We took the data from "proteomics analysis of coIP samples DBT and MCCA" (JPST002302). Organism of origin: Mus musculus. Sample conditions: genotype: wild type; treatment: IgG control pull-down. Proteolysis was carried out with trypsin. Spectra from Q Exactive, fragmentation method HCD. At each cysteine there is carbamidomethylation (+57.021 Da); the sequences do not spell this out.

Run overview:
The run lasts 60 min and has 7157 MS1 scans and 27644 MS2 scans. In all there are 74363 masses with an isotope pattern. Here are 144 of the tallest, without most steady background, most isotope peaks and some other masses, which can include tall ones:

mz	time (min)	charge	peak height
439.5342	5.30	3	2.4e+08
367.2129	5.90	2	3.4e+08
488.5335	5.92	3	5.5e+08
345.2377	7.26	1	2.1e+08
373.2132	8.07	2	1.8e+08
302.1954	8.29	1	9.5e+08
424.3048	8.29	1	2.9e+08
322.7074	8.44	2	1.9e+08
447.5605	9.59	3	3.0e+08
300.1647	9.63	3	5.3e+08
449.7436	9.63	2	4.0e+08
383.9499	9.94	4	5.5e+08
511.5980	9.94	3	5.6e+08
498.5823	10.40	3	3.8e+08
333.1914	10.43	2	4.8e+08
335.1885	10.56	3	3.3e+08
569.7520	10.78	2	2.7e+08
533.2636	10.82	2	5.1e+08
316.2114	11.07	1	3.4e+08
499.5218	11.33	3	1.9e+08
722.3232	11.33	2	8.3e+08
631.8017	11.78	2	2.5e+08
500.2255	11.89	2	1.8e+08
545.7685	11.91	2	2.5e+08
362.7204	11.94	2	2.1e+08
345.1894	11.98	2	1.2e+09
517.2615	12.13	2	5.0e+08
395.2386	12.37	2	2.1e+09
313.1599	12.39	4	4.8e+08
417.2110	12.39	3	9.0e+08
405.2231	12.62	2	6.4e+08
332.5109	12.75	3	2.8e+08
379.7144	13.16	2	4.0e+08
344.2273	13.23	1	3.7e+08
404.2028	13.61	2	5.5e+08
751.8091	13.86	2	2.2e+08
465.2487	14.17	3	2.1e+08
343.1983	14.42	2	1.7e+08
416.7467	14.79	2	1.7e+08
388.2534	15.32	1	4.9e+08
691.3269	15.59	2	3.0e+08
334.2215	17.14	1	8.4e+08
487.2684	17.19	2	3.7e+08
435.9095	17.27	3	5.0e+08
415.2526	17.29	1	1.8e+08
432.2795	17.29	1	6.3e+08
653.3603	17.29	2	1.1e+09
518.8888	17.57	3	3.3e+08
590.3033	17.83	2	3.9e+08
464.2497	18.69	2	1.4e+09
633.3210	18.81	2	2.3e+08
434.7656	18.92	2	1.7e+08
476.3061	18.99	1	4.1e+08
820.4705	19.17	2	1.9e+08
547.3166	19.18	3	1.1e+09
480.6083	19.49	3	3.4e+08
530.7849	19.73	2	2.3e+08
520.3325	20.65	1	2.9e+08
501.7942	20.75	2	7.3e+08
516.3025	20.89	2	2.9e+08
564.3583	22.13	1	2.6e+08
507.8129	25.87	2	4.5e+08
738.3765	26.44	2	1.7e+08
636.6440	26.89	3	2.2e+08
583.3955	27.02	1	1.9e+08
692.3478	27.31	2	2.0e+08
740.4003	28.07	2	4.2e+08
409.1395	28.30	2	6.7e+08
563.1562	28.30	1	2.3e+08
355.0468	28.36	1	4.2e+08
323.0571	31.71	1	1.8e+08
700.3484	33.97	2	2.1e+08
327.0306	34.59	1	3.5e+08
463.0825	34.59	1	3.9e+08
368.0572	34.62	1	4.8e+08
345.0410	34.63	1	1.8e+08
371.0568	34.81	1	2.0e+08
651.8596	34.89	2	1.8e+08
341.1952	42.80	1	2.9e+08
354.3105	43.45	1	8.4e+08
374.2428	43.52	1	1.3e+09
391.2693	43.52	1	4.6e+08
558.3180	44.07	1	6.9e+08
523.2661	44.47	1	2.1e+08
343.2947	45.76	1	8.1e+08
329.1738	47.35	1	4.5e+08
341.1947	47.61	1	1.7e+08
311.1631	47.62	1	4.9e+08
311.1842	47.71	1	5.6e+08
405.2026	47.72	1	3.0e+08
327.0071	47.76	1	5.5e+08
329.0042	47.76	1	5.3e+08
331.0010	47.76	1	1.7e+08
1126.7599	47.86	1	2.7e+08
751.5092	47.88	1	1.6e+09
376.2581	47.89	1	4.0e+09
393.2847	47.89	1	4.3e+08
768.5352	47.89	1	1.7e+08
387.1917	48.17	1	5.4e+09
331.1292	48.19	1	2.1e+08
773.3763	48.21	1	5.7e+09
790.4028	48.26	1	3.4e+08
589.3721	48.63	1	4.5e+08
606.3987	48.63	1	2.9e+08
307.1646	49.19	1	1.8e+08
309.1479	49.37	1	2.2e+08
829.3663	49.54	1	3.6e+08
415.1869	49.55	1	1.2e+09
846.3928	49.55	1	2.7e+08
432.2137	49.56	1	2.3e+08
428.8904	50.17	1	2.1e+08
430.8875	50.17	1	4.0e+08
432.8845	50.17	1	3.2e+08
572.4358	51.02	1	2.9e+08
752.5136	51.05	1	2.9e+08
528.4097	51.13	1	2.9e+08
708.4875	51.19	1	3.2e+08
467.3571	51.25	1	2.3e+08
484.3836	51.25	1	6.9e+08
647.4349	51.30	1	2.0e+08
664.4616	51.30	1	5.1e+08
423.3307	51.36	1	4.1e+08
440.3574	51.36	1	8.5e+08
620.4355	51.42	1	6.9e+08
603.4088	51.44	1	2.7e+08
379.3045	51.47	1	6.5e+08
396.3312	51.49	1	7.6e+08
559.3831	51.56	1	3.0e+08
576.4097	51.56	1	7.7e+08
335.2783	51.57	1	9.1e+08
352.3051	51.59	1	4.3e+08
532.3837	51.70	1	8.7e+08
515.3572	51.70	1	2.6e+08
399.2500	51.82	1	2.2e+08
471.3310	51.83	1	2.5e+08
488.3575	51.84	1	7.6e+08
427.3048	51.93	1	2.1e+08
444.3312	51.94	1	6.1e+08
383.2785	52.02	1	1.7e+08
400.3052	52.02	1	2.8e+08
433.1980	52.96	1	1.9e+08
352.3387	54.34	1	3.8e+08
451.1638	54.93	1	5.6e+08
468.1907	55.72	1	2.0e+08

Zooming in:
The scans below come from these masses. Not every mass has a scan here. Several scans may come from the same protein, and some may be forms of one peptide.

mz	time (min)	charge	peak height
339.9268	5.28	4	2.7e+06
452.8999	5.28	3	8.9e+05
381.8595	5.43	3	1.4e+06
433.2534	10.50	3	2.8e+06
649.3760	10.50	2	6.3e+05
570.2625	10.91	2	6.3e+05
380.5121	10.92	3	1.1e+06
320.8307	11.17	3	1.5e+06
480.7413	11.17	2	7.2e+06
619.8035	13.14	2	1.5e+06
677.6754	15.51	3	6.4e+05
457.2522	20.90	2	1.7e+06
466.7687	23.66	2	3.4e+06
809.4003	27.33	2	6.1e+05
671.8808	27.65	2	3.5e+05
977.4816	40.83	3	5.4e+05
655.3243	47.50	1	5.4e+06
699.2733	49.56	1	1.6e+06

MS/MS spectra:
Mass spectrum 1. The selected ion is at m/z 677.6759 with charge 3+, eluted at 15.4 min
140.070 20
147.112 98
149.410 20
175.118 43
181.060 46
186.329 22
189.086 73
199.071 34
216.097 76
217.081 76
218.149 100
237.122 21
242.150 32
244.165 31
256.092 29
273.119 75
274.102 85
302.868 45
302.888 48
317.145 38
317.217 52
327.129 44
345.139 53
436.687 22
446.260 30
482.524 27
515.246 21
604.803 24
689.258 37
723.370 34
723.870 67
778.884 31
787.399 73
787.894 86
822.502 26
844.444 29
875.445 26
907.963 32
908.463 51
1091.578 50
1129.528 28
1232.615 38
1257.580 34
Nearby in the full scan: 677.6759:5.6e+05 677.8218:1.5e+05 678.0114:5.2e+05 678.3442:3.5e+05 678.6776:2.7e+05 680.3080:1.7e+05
Identified fragments:
147.112	y1
199.071	b2-NH3
216.097	b2
218.149	y2
242.150	internal-GAI
256.092	b3-NH3
273.119	b3
317.217	y3
327.129	b4-NH3
446.260	y4
723.370	y14^2
778.884	y15-H2O^2
787.894	y15^2
875.445	y9
908.463	y18^2
1232.615	y12
Best match: SQGAIQ[+0.9840]GRPPYAASAEEVAK - 45%; SQ[+0.9840]GAIQGRPPYAASAEEVAK - 40%
Protein: Constitutive coactivator of PPAR-gamma-like protein 1 (FAM120A, Q6A0A9)

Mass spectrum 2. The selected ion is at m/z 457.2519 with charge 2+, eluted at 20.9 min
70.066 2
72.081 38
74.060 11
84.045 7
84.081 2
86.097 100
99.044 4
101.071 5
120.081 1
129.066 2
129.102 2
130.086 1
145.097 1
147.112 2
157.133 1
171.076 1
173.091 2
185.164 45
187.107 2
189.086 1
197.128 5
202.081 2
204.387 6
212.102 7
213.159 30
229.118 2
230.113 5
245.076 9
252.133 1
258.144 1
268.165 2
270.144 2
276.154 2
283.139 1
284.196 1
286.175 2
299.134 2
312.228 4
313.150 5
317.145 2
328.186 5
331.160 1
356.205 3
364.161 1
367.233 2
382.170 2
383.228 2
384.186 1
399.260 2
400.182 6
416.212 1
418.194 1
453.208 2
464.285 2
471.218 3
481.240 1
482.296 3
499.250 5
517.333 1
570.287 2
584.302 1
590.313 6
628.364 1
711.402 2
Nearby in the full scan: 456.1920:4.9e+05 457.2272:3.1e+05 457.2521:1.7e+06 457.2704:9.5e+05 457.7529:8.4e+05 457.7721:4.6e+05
Identified fragments:
72.081	immonium V
84.045	a1
84.081	immonium K-NH3
86.097	immonium L/I
101.071	immonium Q
129.102	y1-H2O
130.086	y1-NH3
147.112	y1
185.164	internal-IV-CO
187.107	internal-VS
197.128	a2
202.081	internal-SN
213.159	internal-IV
258.144	y2-H2O
276.154	y2
590.313	y5
Best match: [-17.0265]-QIVSNLEK - 45%; [-17.0265]-QLVSNLEK - 45%
Protein: Myosin-11 (Myh11, O08638) (or a close relative)

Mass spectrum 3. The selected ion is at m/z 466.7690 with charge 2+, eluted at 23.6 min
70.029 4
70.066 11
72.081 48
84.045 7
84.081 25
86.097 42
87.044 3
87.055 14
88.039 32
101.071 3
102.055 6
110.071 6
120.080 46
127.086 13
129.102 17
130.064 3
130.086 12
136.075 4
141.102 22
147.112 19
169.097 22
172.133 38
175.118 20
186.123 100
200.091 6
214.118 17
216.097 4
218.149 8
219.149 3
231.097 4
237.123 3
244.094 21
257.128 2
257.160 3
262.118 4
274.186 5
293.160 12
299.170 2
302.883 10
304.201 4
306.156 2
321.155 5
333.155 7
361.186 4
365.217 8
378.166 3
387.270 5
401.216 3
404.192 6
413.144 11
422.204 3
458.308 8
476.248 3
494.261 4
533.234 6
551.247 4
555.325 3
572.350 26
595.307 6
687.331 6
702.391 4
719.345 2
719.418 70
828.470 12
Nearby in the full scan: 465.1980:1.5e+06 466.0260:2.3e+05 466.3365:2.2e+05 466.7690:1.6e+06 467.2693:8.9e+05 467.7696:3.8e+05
Identified fragments:
72.081	immonium V
86.097	immonium L/I
87.055	a1
120.080	immonium F
175.118	y1
186.123	a2
214.118	b2
257.160	y2-NH3
262.118	internal-FN
274.186	y2
299.170	internal-NAL
333.155	internal-FNA
361.186	b3
387.270	y3
458.308	y4
555.325	y5-NH3
572.350	y5
702.391	y6-NH3
719.418	y6
Best match: NVFNALVR - 99%
Protein: Mitochondrial 2-oxoglutarate/malate carrier protein (Slc25a11, Q9CR62)

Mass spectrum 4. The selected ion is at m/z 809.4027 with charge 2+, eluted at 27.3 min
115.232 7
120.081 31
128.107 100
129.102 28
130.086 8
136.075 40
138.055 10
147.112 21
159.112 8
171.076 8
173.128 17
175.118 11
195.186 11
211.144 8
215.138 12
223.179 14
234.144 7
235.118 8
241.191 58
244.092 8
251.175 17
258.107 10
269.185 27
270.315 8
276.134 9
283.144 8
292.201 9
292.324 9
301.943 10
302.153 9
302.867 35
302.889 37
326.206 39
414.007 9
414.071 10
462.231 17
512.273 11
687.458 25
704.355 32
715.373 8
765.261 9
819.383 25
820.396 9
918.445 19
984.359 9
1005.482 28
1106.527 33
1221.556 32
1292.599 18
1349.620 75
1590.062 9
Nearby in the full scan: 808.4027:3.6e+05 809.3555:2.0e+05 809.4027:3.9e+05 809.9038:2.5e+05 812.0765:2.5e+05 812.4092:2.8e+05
Identified fragments:
128.107	a1
175.118	y1
241.191	a2
244.092	internal-GAD
251.175	b2-H2O
269.185	b2
326.206	b3
462.231	y4
512.273	b5
704.355	y6
819.383	y7
918.445	y8
1005.482	y9
1106.527	y10
1221.556	y11
1292.599	y12
1349.620	y13
Best match: [+42.0106]-ILGADTSVDLEETGR - 80%
Protein: ATP synthase F(1) complex subunit alpha, mitochondrial (Atp5f1a, Q03265), if the peptide is right

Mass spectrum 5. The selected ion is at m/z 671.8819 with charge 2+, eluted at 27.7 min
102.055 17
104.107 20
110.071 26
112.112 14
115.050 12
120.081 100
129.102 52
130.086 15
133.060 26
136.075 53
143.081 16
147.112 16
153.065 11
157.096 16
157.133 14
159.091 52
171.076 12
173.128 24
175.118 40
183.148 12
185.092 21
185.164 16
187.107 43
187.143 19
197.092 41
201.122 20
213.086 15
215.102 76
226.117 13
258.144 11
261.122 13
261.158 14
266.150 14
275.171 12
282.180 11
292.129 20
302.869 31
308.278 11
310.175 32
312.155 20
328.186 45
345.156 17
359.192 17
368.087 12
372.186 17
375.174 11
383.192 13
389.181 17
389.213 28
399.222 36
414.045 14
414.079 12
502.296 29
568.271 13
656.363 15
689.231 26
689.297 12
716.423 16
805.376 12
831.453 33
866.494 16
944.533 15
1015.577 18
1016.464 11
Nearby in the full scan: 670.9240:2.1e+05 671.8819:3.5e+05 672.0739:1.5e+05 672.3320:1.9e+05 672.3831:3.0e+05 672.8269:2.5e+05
Identified fragments:
129.102	y1-H2O
130.086	y1-NH3
147.112	y1
187.107	a2
197.092	b2-H2O
215.102	b2
258.144	y2-NH3
275.171	y2
310.175	b3-H2O
328.186	b3
372.186	y3-NH3
389.213	y3
399.222	b4
502.296	y4
716.423	y6
831.453	y7
944.533	y8
1015.577	y9
Best match: [+42.0106]-TAIAIDTILNQK - 90%
Protein: a variant or close relative of ATP synthase F(1) complex subunit alpha, mitochondrial (Atp5f1a, Q03265)

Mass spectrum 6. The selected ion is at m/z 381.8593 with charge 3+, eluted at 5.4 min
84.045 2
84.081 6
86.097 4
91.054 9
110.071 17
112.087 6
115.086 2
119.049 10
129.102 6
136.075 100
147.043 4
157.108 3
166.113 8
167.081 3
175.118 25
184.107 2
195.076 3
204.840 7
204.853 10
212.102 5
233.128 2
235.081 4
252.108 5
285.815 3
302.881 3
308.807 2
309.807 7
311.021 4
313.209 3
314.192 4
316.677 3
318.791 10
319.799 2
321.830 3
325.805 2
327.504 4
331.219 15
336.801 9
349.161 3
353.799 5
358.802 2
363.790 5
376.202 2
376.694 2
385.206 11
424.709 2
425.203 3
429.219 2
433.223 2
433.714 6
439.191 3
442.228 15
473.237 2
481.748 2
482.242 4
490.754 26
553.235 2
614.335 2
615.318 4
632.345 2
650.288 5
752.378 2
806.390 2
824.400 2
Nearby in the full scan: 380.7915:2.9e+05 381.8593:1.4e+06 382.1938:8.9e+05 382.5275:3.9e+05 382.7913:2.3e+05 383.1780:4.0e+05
Identified fragments:
110.071	immonium H
112.087	immonium R-NH3
136.075	immonium Y
157.108	y1-H2O
166.113	y2^2
175.118	y1
184.107	internal-PN-CO
212.102	internal-PN
233.128	a2
252.108	internal-NH
313.209	y2-H2O
314.192	y2-NH3
316.677	y5^2
327.504	y8^3
331.219	y2
349.161	internal-PNH
376.202	y6-H2O^2
376.694	y6-NH3^2
385.206	y6^2
429.219	y3-NH3
433.223	y7-H2O^2
433.714	y7-NH3^2
439.191	internal-HSVD
442.228	y7^2
481.748	y8-H2O^2
482.242	y8-NH3^2
490.754	y8^2
614.335	y5-H2O
615.318	y5-NH3
632.345	y5
650.288	internal-PNHSVD
752.378	y6-NH3
Best match: YPNHSVDRR - 99%
Protein: Scaffold attachment factor B1 (Safb, D3YXK2)

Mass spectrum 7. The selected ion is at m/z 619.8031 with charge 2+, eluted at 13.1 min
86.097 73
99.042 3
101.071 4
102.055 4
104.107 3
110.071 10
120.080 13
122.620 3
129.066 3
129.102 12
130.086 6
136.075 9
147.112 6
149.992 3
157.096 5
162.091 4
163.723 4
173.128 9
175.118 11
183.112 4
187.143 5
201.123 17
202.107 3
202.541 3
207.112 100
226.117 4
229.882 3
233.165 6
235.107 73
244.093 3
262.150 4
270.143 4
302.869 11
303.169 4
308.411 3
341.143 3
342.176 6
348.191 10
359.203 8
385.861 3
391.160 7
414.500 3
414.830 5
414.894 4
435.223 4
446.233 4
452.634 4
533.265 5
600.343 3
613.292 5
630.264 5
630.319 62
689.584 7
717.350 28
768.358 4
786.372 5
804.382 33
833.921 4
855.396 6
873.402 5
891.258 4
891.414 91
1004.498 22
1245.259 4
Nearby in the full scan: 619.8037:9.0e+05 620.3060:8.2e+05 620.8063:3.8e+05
Identified fragments:
86.097	immonium L/I
120.080	immonium F
173.128	internal-IS-CO
175.118	y1
183.112	internal-IS-H2O
201.123	internal-IS
207.112	a2
235.107	b2
262.150	y2
342.176	y3-NH3
348.191	b3
359.203	y3
435.223	b4
446.233	y4
533.265	y5
613.292	y6-NH3
630.319	y6
717.350	y7
786.372	y8-H2O
804.382	y8
873.402	y9-H2O
891.414	y9
1004.498	y10
Best match: SFISSSPSSPSR - 99%
Protein: Sorbin and SH3 domain-containing protein 2 (Sorbs2, Q3UTJ2)

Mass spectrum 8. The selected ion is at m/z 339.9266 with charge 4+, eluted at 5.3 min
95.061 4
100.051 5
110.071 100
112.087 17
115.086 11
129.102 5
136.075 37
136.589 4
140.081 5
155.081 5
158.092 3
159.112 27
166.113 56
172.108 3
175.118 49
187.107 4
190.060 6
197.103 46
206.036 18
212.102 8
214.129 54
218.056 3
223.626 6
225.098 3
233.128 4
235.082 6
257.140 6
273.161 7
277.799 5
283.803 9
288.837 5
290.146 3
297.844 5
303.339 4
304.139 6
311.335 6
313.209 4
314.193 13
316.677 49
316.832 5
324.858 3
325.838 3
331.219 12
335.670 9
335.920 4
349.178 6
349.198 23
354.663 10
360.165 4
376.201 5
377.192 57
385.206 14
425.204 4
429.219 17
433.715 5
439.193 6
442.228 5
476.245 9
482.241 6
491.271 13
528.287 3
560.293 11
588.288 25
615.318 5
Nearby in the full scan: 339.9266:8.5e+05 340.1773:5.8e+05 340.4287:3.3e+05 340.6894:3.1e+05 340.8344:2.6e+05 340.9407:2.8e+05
Relative to scan 6, this peptide measures about 213.12 Da heavier. The peaks in common include scan 6's y1, y2, y2^2, y5^2, y6^2 and y7^2.
Identified fragments:
110.071	immonium H
112.087	immonium R-NH3
136.075	immonium Y
158.092	y1-NH3
159.112	internal-SV-CO
166.113	y2^2
175.118	y1
187.107	internal-SV
197.103	b2-NH3
212.102	internal-PN
214.129	b2
223.626	y3^2
225.098	internal-HS
257.140	y6^3
273.161	y4^2
313.209	y2-H2O
314.193	y2-NH3
316.677	y5^2
331.219	y2
335.670	prec-NH3^4
335.920	prec-NH3^4 M+1
349.198	a3
354.663	b6-NH3^2
360.165	b3-NH3
376.201	y6-H2O^2
377.192	b3
385.206	y6^2
429.219	y3-NH3
433.715	y7-NH3^2
439.193	internal-HSVD
442.228	y7^2
482.241	y8-NH3^2
528.287	y4-NH3
560.293	a5
588.288	b5
615.318	y5-NH3
Best match: GRYPNHSVDRR - 99%
Protein: Scaffold attachment factor B1 (Safb, D3YXK2)

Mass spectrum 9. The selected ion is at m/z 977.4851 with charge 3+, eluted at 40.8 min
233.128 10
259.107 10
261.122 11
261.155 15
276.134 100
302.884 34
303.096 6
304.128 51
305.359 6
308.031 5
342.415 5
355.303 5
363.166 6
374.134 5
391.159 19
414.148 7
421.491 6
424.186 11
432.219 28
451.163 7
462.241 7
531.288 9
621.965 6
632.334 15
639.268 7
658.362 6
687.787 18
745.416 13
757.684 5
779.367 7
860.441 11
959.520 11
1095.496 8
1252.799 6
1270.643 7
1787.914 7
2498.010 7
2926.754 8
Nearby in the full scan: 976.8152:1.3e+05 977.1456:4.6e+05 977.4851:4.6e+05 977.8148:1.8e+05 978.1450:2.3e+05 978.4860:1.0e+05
Identified fragments:
259.107	b2-NH3
261.155	y2
276.134	b2
462.241	y4-NH3
531.288	b5
1270.643	y22^2
Best match: QFIAAQGSSRSVVNM[+15.9949]EWDKIWAFNK picked at isotope +2 - 40%; QFIAAQGSSRSVVNMEWDKIW[+15.9949]AFNK picked at isotope +2 - 5%; QFIAAQGSSRSVVNMEW[+15.9949]DKIWAFNK picked at isotope +2 - 5%; QFIAAQGSSRSVVN[+0.9840]M[+15.9949]EWDKIWAFNK picked at isotope +1 - 5%
Protein: Bifunctional glutamate/proline--tRNA ligase (Eprs1, Q8CGC7), if the peptide is right

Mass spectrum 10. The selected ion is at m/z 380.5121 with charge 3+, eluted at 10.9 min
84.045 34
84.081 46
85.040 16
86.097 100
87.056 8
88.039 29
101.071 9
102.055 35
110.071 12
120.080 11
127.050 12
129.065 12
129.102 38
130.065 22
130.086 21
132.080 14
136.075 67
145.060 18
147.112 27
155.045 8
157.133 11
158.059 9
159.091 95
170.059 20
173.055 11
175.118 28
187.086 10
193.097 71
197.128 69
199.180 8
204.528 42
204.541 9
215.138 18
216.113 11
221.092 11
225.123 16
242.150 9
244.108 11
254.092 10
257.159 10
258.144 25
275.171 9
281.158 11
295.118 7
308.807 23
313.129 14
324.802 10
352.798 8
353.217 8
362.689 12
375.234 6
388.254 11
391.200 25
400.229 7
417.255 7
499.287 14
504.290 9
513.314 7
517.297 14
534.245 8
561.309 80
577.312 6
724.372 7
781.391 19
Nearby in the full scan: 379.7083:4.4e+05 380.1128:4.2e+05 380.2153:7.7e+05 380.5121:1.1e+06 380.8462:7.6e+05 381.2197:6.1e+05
Identified fragments:
84.081	immonium K-NH3
87.056	immonium N
88.039	a1
136.075	immonium Y
145.060	a2
155.045	b2-H2O
159.091	immonium W
173.055	b2
175.118	y1
281.158	y5^2
362.689	y6^2
391.200	y7^2
400.229	y3-NH3
417.255	y3
504.290	y4
561.309	y5
724.372	y6
781.391	y7
Best match: DGWGYGSNKR - 99%
Protein: Scaffold attachment factor B1 (Safb, D3YXK2)

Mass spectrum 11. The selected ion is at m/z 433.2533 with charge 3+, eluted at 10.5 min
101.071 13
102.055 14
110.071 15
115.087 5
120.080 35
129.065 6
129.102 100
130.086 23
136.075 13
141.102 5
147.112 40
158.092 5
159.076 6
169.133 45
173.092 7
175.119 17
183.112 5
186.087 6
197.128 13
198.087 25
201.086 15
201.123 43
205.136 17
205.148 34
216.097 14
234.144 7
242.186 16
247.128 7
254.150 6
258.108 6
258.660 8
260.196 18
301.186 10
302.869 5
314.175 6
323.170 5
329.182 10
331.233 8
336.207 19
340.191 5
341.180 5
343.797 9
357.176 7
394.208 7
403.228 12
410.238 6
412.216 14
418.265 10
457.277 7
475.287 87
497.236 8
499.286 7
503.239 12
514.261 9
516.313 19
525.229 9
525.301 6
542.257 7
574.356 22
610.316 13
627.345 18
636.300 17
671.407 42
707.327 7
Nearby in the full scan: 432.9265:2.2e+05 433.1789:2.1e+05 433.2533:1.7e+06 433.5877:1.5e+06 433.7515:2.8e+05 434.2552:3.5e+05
Identified fragments:
101.071	immonium Q
102.055	immonium E
129.102	y1-H2O
130.086	y1-NH3
147.112	y1
198.087	internal-GSA-H2O
201.123	y4-NH3^2
216.097	internal-GSA
242.186	b2
254.150	internal-PVG
258.108	internal-AEG
260.196	y2
314.175	b6^2
329.182	y10^3
331.233	y3
336.207	y7^2
341.180	internal-PVGS
403.228	b8-H2O^2
412.216	internal-PVGSA
418.265	y4
457.277	y5-H2O
475.287	y5
499.286	b5
525.301	internal-PVGSAL
574.356	y6
610.316	b6-NH3
627.345	b6
671.407	y7
Best match: LKAEGQPVGSALK - 99%
Protein: Leucine-rich PPR motif-containing protein, mitochondrial (Lrpprc, Q6PB66)

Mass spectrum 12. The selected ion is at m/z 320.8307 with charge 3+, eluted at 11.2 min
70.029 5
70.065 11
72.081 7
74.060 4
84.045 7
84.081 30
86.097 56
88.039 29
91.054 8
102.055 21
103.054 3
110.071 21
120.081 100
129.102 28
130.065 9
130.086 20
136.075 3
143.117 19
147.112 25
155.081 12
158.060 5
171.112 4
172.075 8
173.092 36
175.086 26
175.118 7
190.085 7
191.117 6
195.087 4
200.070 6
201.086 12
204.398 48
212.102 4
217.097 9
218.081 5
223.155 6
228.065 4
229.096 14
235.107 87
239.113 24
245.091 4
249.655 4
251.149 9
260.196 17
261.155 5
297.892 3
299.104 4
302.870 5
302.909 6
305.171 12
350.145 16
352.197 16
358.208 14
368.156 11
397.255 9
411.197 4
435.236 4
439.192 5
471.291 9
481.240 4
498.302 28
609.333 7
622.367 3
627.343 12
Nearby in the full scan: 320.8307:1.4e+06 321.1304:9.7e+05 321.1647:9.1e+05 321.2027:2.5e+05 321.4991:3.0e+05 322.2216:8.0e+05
Identified fragments:
74.060	y1^2
84.045	immonium E-H2O
84.081	immonium K-NH3
86.097	immonium L/I
88.039	a1
102.055	immonium E
110.071	immonium H
120.081	immonium F
129.102	y1-H2O
130.086	y1-NH3
147.112	y1
173.092	internal-AE-CO
201.086	internal-AE
223.155	internal-HI-CO
235.107	a2
239.113	internal-TH
245.091	b2-H2O
249.655	y4^2
251.149	internal-HI
260.196	y2
305.171	y5-H2O^2
350.145	internal-ETH-H2O
352.197	internal-THI
368.156	internal-ETH
397.255	y3
439.192	internal-AETH
481.240	internal-ETHI
498.302	y4
609.333	y5-H2O
627.343	y5
Best match: DFAETHIK - 99%
Protein: Leucine-rich PPR motif-containing protein, mitochondrial (Lrpprc, Q6PB66)

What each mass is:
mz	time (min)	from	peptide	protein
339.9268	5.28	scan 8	GRYPNHSVDRR	Safb
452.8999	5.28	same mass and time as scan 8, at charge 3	GRYPNHSVDRR	Safb
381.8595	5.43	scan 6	YPNHSVDRR	Safb
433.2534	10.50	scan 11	LKAEGQPVGSALK	Lrpprc
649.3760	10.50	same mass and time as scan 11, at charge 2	LKAEGQPVGSALK	Lrpprc
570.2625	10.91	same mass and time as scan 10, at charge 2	DGWGYGSNKR	Safb
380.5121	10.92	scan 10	DGWGYGSNKR	Safb
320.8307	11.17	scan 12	DFAETHIK	Lrpprc
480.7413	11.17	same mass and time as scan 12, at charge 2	DFAETHIK	Lrpprc
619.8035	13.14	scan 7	SFISSSPSSPSR	Sorbs2
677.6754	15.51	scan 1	SQGAIQ[+0.9840]GRPPYAASAEEVAK (site uncertain)	FAM120A
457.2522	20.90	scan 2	[-17.0265]-QIVSNLEK (I or L uncertain)	Myh11 (or a close relative)
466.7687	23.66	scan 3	NVFNALVR	Slc25a11
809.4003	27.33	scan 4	[+42.0106]-ILGADTSVDLEETGR (uncertain)	Atp5f1a, if the peptide is right
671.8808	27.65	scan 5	[+42.0106]-TAIAIDTILNQK	a variant or close relative of Atp5f1a
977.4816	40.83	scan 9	QFIAAQGSSRSVVNM[+15.9949]EWDKIWAFNK picked at isotope +2 (only a guess)	Eprs1, if the peptide is right
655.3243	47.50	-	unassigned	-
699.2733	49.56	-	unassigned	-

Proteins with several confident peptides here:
- Scans 6, 8 and 10: 3 peptides of Scaffold attachment factor B1 (Safb, D3YXK2). These scans cover residues 777-787 and 818-827 of its 937 residues.
- Scans 11 and 12: 2 peptides of Leucine-rich PPR motif-containing protein, mitochondrial (Lrpprc, Q6PB66). These scans cover residues 670-682 and 1090-1097 of its 1392 residues.